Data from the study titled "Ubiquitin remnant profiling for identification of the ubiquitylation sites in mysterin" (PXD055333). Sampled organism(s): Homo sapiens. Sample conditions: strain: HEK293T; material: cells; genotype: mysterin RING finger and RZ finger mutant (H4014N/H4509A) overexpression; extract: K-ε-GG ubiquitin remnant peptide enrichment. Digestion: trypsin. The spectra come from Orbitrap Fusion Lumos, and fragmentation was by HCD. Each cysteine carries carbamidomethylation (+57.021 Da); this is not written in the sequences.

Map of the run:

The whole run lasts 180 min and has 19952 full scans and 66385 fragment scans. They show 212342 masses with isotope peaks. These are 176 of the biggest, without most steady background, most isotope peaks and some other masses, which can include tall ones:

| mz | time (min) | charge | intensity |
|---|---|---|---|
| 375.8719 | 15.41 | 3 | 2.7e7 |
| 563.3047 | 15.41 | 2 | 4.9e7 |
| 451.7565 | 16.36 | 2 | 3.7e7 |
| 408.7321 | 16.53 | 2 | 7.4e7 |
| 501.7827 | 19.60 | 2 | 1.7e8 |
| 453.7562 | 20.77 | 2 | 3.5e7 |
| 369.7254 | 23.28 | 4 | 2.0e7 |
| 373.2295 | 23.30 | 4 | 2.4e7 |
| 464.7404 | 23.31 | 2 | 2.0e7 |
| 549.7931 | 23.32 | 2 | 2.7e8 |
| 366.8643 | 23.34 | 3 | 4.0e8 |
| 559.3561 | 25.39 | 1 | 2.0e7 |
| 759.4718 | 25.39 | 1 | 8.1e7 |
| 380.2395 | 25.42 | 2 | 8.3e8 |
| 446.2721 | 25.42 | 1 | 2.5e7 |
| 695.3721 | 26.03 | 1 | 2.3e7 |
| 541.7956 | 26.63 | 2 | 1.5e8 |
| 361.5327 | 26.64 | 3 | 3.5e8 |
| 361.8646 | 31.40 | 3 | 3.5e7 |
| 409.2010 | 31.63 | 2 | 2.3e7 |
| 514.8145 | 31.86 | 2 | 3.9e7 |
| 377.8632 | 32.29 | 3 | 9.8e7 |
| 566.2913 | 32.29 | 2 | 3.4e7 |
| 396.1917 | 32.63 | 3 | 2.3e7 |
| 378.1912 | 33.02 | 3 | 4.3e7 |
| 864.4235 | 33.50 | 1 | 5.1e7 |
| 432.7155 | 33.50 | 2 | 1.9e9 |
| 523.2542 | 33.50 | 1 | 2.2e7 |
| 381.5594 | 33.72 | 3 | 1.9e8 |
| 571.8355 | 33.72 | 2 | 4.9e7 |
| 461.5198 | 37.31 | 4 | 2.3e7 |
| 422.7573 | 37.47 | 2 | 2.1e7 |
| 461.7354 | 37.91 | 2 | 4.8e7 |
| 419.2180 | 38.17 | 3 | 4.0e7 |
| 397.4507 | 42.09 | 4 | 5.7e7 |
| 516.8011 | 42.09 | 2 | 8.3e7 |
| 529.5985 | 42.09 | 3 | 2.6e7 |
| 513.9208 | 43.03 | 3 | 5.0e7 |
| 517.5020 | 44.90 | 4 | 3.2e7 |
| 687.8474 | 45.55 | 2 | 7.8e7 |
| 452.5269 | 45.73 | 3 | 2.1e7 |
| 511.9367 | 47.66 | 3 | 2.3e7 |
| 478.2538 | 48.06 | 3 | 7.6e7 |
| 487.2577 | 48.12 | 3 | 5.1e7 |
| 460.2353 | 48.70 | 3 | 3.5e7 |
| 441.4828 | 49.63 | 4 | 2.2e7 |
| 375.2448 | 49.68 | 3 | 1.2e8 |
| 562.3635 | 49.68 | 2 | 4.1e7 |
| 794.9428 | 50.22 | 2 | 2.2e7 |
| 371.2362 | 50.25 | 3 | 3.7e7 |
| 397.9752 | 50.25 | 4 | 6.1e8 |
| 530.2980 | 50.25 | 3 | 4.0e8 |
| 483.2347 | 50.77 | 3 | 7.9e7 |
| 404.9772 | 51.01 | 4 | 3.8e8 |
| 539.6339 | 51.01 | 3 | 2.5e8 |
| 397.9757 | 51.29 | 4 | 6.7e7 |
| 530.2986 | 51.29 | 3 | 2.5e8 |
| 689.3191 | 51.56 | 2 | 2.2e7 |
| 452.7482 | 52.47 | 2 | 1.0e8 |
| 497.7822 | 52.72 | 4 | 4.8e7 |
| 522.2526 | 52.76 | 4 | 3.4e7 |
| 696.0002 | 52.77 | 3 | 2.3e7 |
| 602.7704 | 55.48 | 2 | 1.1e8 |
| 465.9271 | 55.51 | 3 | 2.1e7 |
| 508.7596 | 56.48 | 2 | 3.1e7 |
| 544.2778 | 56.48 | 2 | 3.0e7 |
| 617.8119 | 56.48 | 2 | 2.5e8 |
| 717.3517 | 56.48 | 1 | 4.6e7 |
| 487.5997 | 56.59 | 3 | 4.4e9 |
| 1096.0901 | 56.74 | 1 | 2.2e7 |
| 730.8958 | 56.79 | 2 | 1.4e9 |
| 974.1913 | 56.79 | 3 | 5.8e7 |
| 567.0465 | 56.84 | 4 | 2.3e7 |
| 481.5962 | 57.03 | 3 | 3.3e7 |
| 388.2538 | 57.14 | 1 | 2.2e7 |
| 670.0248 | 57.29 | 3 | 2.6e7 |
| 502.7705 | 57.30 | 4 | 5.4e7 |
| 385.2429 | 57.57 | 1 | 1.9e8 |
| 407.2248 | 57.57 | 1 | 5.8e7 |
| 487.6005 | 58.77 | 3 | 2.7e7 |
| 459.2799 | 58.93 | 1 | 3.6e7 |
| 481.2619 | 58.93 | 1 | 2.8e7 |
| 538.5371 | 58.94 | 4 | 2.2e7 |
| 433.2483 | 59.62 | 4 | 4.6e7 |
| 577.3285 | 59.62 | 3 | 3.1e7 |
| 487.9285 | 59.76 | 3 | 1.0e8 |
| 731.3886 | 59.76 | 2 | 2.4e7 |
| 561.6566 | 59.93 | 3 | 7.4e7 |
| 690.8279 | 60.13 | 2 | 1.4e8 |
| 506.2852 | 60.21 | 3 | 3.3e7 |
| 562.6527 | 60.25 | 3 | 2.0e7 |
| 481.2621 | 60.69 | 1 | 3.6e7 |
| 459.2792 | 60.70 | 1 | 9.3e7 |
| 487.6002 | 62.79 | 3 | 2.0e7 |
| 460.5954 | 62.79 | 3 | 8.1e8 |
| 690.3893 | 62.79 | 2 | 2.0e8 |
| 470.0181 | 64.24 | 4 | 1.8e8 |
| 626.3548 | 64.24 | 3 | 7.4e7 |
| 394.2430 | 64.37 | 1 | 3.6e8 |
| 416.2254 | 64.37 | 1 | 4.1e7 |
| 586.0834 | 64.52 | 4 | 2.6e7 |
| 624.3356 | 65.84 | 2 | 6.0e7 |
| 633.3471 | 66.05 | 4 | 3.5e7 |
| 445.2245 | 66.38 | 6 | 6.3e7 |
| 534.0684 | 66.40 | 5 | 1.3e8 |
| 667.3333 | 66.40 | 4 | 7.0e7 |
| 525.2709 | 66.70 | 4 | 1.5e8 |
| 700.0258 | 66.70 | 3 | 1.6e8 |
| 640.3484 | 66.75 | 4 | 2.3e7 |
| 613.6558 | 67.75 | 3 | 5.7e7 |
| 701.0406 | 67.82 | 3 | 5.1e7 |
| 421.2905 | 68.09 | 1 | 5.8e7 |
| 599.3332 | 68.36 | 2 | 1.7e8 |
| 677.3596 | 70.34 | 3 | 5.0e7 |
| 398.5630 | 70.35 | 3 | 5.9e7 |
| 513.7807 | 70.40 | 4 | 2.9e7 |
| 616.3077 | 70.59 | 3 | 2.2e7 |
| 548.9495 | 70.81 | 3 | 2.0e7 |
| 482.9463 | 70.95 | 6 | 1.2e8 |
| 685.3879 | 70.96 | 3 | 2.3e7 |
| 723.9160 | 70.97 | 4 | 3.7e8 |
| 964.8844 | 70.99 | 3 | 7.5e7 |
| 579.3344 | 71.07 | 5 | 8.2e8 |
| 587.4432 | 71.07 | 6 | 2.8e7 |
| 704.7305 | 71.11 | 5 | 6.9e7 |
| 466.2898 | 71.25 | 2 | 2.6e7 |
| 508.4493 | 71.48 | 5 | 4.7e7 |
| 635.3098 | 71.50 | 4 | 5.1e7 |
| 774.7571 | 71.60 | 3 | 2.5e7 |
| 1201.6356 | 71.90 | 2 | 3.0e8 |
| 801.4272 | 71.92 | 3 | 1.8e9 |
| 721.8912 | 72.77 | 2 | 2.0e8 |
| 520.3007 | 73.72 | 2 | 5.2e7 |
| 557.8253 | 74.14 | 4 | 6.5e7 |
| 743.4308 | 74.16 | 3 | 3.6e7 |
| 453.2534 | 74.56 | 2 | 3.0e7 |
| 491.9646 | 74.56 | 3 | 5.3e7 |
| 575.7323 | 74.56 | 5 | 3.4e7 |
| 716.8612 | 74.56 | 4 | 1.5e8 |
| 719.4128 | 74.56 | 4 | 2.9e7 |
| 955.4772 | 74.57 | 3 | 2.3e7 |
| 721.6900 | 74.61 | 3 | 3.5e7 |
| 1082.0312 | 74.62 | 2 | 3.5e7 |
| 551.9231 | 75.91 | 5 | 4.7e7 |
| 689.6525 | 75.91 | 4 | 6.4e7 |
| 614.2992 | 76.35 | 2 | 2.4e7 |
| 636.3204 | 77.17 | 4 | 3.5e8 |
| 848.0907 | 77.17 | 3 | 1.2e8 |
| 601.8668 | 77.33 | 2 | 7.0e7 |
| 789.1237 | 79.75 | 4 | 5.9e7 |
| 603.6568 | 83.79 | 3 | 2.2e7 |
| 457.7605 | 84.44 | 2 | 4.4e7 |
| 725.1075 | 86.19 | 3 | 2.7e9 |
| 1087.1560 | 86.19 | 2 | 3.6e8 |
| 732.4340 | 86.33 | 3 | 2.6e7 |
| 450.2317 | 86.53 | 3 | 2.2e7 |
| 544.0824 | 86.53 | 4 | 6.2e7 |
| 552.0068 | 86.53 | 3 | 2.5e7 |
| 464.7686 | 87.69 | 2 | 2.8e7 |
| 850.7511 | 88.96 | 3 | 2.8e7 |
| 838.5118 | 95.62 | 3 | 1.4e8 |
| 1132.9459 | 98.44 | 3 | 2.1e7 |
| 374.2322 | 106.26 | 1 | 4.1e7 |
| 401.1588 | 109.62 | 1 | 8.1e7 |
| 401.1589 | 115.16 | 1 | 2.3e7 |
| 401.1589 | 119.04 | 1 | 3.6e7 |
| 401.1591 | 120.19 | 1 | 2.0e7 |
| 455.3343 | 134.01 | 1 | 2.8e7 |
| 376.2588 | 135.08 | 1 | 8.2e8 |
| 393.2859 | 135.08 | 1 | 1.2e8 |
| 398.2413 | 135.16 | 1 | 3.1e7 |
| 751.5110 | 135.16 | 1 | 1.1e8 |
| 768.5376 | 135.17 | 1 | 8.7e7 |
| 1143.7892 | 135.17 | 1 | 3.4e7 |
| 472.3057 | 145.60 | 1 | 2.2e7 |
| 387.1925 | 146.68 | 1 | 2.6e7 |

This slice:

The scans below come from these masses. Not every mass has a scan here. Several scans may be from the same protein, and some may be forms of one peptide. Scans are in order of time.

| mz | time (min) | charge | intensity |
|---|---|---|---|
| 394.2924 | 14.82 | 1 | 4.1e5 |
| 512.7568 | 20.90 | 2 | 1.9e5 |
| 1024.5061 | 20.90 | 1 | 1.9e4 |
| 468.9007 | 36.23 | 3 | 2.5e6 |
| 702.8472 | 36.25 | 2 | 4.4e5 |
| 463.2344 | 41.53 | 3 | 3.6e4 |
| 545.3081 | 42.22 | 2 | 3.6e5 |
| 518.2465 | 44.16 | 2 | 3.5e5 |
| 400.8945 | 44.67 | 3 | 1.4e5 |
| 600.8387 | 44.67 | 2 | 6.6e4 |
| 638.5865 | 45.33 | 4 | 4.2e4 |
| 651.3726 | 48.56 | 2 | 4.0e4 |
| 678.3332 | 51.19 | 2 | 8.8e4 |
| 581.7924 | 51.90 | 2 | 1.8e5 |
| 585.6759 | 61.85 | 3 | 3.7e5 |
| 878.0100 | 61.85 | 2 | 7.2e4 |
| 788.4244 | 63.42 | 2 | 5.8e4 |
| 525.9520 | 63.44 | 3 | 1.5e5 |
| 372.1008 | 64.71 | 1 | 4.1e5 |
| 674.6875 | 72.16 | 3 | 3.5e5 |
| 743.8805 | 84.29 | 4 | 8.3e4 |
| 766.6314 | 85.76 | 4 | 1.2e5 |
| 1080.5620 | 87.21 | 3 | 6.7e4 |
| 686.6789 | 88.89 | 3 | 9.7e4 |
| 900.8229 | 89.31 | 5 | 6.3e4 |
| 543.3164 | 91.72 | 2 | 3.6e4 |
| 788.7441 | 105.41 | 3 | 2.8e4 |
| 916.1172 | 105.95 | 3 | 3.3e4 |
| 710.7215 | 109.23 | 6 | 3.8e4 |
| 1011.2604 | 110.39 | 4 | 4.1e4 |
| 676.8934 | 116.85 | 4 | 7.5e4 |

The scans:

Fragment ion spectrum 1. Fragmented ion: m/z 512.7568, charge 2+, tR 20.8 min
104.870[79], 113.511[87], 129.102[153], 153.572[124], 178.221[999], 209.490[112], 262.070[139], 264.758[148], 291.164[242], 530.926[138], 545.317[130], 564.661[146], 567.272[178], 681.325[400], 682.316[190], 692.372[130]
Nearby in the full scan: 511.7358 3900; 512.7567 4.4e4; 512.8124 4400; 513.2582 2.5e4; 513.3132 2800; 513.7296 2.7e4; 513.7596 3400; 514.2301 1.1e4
Labelled peaks:
  129.102 y1-H2O
  291.164 y3
  567.272 y5
  681.325 y6
Interpretation: TK(+114.04)NFESGK (0.90)

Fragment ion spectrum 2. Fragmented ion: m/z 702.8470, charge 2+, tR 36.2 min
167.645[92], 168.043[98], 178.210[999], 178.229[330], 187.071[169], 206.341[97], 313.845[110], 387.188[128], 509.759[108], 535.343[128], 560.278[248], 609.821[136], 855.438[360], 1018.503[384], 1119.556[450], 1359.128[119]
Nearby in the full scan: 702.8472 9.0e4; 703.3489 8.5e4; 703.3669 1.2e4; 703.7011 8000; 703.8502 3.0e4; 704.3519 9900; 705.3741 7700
Labelled peaks:
  187.071 b2
  387.188 b4
  509.759 y7++
  560.278 y8++
  609.821 y9++
  855.438 y6
  1018.503 y7
  1119.556 y8
Interpretation: DAVTYTEHAK(+114.04)R (0.90)

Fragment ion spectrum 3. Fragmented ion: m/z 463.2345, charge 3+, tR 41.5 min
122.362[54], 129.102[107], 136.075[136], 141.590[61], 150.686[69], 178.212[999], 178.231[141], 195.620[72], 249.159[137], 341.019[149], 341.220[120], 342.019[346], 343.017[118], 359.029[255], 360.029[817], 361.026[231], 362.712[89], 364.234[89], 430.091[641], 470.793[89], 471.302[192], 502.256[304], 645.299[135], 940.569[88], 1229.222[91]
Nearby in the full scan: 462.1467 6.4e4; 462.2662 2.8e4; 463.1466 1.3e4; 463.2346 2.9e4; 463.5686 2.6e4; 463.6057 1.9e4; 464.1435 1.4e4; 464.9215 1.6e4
Labelled peaks:
  129.102 y1-H2O
  502.256 y4
  645.299 b4
Interpretation: K(+114.04)LCELQPEEK (0.60)

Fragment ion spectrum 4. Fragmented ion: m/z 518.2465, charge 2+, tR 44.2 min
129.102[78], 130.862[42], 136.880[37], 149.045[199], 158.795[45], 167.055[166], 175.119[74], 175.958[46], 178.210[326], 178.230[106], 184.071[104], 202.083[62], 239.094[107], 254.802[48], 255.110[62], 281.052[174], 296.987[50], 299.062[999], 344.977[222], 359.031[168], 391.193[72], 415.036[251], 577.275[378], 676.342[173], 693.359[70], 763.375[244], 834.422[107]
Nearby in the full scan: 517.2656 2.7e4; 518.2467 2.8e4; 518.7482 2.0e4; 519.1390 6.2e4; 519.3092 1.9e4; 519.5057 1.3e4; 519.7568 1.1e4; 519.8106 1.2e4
Labelled peaks:
  175.119 y1
  184.071 b3-H2O
  202.083 b3
  255.110 b4-H2O
  391.193 y3
  577.275 y4
  676.342 y5
  763.375 y6
  834.422 y7
Interpretation: GGSASVWSER (0.99)

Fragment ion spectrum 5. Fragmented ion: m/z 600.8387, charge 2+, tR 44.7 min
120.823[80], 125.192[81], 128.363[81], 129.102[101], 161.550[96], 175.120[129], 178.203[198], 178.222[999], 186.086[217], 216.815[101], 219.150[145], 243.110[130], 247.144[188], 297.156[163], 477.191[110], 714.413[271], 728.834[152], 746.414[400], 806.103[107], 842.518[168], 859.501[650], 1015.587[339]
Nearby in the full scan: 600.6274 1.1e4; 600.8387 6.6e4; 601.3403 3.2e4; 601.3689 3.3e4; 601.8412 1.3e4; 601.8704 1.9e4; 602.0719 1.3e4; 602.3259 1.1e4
Labelled peaks:
  175.120 y1
  186.086 b2
  243.110 b3
  746.414 y5
  859.501 y6
  1015.587 y8
Interpretation: GQGVLSEK(+114.04)LR (0.99)

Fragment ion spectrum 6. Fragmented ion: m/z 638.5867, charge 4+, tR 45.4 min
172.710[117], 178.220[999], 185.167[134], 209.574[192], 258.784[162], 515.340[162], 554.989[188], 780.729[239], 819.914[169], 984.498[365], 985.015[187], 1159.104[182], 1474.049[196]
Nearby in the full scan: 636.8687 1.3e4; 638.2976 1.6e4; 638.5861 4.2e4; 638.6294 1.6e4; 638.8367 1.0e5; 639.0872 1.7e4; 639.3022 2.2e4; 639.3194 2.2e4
Labelled peaks:
  819.914 y13++
  984.498 b17++
Interpretation: QVVEKVETERAQLEDGRFVYR (0.60)

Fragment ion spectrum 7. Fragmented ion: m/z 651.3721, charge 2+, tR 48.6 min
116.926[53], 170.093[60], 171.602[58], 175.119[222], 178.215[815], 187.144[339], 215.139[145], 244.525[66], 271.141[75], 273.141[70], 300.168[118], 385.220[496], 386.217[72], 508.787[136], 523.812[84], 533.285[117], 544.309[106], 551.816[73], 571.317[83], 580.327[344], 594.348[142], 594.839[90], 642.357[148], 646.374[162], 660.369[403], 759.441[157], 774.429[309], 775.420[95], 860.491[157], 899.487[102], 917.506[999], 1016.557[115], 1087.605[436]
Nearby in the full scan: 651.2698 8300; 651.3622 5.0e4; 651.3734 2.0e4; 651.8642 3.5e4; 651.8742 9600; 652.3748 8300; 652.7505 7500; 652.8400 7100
Labelled peaks:
  175.119 y1
  187.144 a2
  215.139 b2
  508.787 y7++
  533.285 y4
  544.309 y8++
  642.357 precursor-H2O++
  646.374 y5
  774.429 y6
  1016.557 y7
  1087.605 y8
Interpretation: TIAK(+114.04)QIQMVR (0.99)

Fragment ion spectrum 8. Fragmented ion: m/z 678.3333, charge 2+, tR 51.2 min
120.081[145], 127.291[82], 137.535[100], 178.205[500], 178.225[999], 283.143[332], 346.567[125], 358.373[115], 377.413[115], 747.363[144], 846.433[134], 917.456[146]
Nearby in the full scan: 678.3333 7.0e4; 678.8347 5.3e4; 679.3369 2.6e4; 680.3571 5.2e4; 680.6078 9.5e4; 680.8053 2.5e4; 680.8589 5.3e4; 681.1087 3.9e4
Labelled peaks:
  120.081 F immonium
  283.143 a2
  747.363 y7
  846.433 y8
  917.456 y9
Interpretation: FYQAVAATAGK(+114.04)D (0.90)

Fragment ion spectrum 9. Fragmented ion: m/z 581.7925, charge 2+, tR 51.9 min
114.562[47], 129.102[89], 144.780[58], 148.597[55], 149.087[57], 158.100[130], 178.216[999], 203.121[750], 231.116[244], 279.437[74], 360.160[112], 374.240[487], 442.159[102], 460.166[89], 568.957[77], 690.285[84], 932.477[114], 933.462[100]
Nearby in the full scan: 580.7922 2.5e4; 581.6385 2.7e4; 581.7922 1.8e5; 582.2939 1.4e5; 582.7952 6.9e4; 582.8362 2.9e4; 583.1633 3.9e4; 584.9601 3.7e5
Labelled peaks:
  203.121 a2
  231.116 b2
  360.160 b3
  374.240 y2
  460.166 int(ESQD)
  690.285 b6
  932.477 y7
Interpretation: MVESQDVK(+114.04)I (0.99)

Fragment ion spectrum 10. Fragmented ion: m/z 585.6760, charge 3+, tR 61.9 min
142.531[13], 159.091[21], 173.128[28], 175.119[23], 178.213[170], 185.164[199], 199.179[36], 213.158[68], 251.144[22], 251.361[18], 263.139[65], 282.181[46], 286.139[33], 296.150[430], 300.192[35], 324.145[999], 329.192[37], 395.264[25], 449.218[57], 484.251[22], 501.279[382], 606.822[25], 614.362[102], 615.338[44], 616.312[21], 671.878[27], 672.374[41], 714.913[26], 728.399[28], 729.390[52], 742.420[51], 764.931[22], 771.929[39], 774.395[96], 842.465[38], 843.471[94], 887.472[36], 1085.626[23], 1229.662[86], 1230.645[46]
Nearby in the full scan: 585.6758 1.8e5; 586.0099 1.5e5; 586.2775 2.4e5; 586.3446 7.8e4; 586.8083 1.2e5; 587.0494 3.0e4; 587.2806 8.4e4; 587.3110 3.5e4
Labelled peaks:
  175.119 y1
  185.164 a2
  213.158 b2
  251.144 y4++
  282.181 b3-H2O
  300.192 b3
  395.264 b4-H2O
  484.251 y4-NH3
  501.279 y4
  606.822 y10-NH3++
  614.362 y5
  615.338 y10++
  671.878 y11++
  672.374 y11++ isotope
  742.420 y6
  771.929 y13++
  843.471 y7
  1229.662 y10
Interpretation: LVSLIGSK(+114.04)TQIPTQR (0.99)

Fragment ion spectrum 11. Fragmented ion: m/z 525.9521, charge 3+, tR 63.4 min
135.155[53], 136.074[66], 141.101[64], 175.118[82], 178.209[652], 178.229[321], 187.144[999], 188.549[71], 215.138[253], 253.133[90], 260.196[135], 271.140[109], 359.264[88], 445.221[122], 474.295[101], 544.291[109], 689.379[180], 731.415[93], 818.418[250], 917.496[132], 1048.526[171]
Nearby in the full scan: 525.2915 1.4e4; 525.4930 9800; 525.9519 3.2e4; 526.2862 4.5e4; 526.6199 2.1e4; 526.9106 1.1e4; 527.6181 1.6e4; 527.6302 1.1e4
Labelled peaks:
  187.144 a2
  215.138 b2
  260.196 y2
  359.264 y3
  445.221 int(AK(+114.04)M)
  474.295 y4
  544.291 int(AK(+114.04)MV)
  689.379 y6
  818.418 y7
  917.496 y8
  1048.526 y9
Interpretation: TLAK(+114.04)MVESQDVKI (0.99)

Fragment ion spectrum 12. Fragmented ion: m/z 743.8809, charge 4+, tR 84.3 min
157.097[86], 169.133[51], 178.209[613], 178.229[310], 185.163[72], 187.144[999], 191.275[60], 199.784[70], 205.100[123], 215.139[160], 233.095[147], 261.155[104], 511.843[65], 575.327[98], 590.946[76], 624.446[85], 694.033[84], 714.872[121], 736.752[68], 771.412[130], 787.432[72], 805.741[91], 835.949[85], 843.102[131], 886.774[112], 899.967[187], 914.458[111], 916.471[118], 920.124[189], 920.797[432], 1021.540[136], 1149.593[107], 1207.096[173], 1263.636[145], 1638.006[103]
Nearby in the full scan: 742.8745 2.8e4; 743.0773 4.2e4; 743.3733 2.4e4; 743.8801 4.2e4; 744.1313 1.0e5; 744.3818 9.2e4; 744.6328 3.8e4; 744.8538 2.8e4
Labelled peaks:
  187.144 a2
  205.100 int(TM-CO)
  215.139 b2
  233.095 int(TM)
  261.155 y2
  714.872 y12++
  771.412 y13++
  787.432 y7
  899.967 y15++
  916.471 y8
  920.124 y22+++
  1149.593 y18++
  1207.096 y19++
  1263.636 y20++
Interpretation: TITMLDEQK(+114.04)EQLNRIEEGLDQINK (0.90)

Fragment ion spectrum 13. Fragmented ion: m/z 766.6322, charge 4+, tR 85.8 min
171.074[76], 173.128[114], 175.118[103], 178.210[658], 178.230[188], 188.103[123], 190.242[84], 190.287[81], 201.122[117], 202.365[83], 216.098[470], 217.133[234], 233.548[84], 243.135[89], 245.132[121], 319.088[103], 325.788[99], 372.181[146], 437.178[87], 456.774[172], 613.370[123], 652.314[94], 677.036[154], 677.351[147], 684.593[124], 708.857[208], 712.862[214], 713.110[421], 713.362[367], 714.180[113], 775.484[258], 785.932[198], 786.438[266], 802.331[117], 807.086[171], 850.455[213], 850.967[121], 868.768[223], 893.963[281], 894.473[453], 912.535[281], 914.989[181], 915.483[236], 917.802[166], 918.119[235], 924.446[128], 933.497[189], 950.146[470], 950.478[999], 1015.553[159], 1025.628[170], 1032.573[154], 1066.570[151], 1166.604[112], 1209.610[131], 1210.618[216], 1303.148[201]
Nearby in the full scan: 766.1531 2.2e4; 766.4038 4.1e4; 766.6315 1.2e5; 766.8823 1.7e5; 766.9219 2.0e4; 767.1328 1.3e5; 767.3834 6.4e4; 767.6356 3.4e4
Labelled peaks:
  175.118 y1
  188.103 a2
  216.098 b2
  456.774 y7++
  613.370 y10++
  677.036 y16+++
  712.862 y25++++
  713.110 y25++++ isotope
  713.362 y25++++ 2nd isotope
  775.484 y6
  785.932 y13++
  786.438 y13++ isotope
  850.455 y14++
  868.768 y23+++
  893.963 y15++
  894.473 y15++ isotope
  912.535 y7
  917.802 y24+++
  950.146 y25+++
  950.478 y25+++ isotope
  1025.628 y8
  1209.610 y21++
Interpretation: TNPFGESGGSTK(+114.04)SETEDSILHQLFIVR (0.99)

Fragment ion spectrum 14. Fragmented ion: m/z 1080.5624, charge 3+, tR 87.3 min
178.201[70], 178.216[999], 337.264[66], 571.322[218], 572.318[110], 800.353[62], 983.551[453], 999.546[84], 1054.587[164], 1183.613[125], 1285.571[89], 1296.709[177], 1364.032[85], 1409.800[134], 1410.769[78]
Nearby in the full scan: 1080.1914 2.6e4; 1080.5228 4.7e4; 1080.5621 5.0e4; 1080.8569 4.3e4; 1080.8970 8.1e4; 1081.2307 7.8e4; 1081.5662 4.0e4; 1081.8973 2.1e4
Labelled peaks:
  983.551 y9
  1054.587 y10
  1296.709 y12
  1409.800 y13
Interpretation: NEGK(+114.04)LYPANFQGSNPVLLEAPVDSSPLIR (0.60)

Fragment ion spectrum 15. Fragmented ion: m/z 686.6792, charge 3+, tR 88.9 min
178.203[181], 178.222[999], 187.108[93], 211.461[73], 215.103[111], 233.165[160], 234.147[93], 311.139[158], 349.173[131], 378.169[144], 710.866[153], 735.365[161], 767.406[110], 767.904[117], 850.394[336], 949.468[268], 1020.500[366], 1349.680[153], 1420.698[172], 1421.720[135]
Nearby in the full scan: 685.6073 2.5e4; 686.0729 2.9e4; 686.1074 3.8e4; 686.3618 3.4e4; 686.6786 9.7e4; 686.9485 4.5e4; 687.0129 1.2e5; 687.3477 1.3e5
Labelled peaks:
  187.108 a2
  215.103 b2
  234.147 y2
  311.139 int(YF)
  349.173 y3
  378.169 b3
  710.866 y12++
  735.365 y6
  767.406 y13++
  767.904 y13++ isotope
  850.394 y7
  949.468 y8
  1020.500 y9
  1349.680 y11
  1420.698 y12
Interpretation: VDYFIASK(+114.04)AVDCLLDSK (0.99)

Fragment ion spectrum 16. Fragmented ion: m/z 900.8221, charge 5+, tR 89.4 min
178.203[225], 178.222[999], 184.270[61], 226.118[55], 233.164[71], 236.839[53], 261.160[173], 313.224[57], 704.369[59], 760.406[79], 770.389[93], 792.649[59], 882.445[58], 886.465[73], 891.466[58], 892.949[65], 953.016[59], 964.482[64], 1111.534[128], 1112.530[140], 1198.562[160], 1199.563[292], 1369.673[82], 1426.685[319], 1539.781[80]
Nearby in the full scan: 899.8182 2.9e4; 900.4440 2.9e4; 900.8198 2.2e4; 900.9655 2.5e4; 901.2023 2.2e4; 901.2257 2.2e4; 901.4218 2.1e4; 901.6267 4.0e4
Labelled peaks: none made
Interpretation: not identified

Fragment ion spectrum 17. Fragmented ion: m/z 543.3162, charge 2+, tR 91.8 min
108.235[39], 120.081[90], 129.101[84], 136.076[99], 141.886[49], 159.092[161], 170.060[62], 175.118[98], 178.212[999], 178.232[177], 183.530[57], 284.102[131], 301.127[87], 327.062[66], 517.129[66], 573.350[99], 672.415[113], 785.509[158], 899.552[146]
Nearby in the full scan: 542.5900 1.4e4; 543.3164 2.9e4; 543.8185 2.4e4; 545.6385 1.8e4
Labelled peaks:
  159.092 W immonium
  175.118 y1
  284.102 b2-NH3
  301.127 b2
  573.350 y4
  672.415 y5
  785.509 y6
  899.552 y7
Interpretation: WNLVVWLR (0.99)

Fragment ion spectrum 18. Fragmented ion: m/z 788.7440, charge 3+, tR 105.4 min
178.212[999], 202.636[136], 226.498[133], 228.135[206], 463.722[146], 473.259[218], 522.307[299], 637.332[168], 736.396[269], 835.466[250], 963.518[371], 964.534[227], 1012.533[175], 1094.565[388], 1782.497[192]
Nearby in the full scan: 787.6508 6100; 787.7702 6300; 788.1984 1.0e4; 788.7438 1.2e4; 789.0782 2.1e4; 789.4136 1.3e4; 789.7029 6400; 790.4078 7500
Labelled peaks:
  228.135 b2
  473.259 y8-H2O++
  522.307 y4
  637.332 y5
  736.396 y6
  835.466 y7
  963.518 y8
  1094.565 y9
Interpretation: INLNCTQK(+114.04)ALMQVVDFLSR (0.90)

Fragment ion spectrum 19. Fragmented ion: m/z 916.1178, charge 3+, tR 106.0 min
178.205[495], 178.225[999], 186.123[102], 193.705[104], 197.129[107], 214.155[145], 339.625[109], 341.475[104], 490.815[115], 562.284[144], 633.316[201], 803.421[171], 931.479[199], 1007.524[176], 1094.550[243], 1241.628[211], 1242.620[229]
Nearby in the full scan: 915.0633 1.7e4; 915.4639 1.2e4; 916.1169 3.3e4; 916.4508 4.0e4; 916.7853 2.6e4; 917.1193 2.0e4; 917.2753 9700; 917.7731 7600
Labelled peaks:
  214.155 a2
  562.284 y6
  633.316 y7
  803.421 y9
  931.479 y10
  1094.550 y11
  1241.628 y12
Interpretation: QLEFSEPDFVAK(+114.04)FYQAVAATAGKD (0.90)

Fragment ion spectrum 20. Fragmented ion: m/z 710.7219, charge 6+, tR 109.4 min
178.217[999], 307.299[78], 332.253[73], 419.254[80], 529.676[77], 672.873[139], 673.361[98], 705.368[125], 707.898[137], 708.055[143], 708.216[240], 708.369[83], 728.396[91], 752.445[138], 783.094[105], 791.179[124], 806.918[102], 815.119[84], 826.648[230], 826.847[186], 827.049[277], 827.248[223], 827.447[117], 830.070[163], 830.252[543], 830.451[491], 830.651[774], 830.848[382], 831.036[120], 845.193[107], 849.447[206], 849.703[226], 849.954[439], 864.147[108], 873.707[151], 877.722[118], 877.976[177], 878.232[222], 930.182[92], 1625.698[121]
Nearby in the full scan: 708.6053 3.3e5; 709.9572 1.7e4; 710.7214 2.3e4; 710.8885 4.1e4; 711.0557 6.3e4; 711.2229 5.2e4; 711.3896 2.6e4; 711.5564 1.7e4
Labelled peaks: none made
Interpretation: no confident match

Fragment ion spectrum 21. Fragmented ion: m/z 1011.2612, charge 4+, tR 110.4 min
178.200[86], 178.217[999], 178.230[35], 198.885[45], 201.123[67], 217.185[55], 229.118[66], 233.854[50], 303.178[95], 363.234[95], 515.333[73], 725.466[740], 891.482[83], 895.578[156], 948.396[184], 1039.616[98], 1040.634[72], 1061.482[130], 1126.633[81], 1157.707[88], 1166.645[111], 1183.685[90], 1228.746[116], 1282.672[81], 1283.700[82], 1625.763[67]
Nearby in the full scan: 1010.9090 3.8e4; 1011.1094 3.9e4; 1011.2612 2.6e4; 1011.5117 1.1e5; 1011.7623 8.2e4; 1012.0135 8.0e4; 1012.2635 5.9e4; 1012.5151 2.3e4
Labelled peaks:
  201.123 a2
  229.118 b2
  303.178 y2
  363.234 y6++
  515.333 y4
  725.466 y6
  895.578 y8
  948.396 b8
  1039.616 y10
  1061.482 b9
  1166.645 y12-NH3
  1183.685 y12
  1625.763 b15-H2O
Interpretation: DLEQDEAFIPVGESLK(+114.04)DLIDQSQSSGSGSGLPLLVQR (0.90)

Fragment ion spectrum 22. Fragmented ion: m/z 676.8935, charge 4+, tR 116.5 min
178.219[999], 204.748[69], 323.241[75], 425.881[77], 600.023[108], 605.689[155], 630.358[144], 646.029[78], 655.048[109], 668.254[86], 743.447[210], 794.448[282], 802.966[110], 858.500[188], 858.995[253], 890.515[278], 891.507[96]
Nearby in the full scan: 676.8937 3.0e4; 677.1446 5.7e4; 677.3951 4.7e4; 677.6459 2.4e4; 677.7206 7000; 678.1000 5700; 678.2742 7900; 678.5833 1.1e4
Labelled peaks:
  605.689 b16+++
  630.358 y5
  743.447 y6
  794.448 b14++
  858.500 b15++
  858.995 b15++ isotope
  890.515 y7
Interpretation: RISGLIYEETRGVLKVFLENVIR (0.60)

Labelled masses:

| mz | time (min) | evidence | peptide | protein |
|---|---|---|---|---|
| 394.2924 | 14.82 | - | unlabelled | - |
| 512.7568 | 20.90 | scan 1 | TK(+114.04)NFESGK | SNAP23 |
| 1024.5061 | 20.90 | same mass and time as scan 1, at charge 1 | TK(+114.04)NFESGK | SNAP23 |
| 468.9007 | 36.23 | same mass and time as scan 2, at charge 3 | DAVTYTEHAK(+114.04)R | H4C1 |
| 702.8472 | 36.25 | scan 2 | DAVTYTEHAK(+114.04)R | H4C1 |
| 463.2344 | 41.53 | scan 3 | K(+114.04)LCELQPEEK (uncertain) | POLD2, if the peptide is right |
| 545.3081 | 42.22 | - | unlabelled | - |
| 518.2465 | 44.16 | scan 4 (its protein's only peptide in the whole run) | GGSASVWSER | ALDH16A1 (rests on one peptide) |
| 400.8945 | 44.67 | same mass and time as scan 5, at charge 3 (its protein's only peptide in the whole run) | GQGVLSEK(+114.04)LR | REEP2 (rests on one peptide) |
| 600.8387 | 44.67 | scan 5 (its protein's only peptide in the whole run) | GQGVLSEK(+114.04)LR | REEP2 (rests on one peptide) |
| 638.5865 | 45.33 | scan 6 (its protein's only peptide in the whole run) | QVVEKVETERAQLEDGRFVYR (uncertain) | TEAD2, if the peptide is right (rests on one peptide) |
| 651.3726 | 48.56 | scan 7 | TIAK(+114.04)QIQMVR | BMPR1A |
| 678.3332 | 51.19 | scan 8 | FYQAVAATAGK(+114.04)D | C14orf119 |
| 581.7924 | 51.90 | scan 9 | MVESQDVK(+114.04)I | BMPR1A |
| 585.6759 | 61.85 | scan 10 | LVSLIGSK(+114.04)TQIPTQR | PSMA1 |
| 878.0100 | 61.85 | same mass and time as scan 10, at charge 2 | LVSLIGSK(+114.04)TQIPTQR | PSMA1 |
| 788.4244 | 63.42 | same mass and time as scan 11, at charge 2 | TLAK(+114.04)MVESQDVKI | BMPR1A |
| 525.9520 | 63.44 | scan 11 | TLAK(+114.04)MVESQDVKI | BMPR1A |
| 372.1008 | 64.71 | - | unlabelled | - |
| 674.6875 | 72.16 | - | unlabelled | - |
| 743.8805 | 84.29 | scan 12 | TITMLDEQK(+114.04)EQLNRIEEGLDQINK | SNAP23 |
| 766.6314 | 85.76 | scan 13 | TNPFGESGGSTK(+114.04)SETEDSILHQLFIVR | APPL1 |
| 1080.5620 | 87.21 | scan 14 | NEGK(+114.04)LYPANFQGSNPVLLEAPVDSSPLIR (uncertain) | HIVEP2, if the peptide is right |
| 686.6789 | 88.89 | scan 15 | VDYFIASK(+114.04)AVDCLLDSK | SEC62 |
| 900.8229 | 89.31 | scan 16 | unlabelled | - |
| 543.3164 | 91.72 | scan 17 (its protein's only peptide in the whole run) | WNLVVWLR | OGFOD2 (or a close relative) (rests on one peptide) |
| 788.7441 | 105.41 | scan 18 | INLNCTQK(+114.04)ALMQVVDFLSR | NIF3L1 |
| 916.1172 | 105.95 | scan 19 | QLEFSEPDFVAK(+114.04)FYQAVAATAGKD | C14orf119 |
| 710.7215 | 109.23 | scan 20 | unlabelled | - |
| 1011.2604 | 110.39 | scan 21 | DLEQDEAFIPVGESLK(+114.04)DLIDQSQSSGSGSGLPLLVQR | BMPR1A |
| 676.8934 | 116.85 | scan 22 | RISGLIYEETRGVLKVFLENVIR (uncertain) | H4C1, if the peptide is right |

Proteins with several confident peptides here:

- Scans 1 and 12: 2 peptides of Synaptosomal-associated protein 23 (SNAP23, O00161). These scans cover residues 41-64 and 90-97 of its 211 residues.
- Scans 7, 9, 11 and 21: 4 peptides of Bone morphogenetic protein receptor type-1A (BMPR1A, P36894). These scans cover residues 192-238 and 520-532 of its 532 residues.
- Scans 8 and 19: 2 peptides of Uncharacterized protein C14orf119 (C14orf119, Q9NWQ9). These scans cover residues 117-140 of its 140 residues.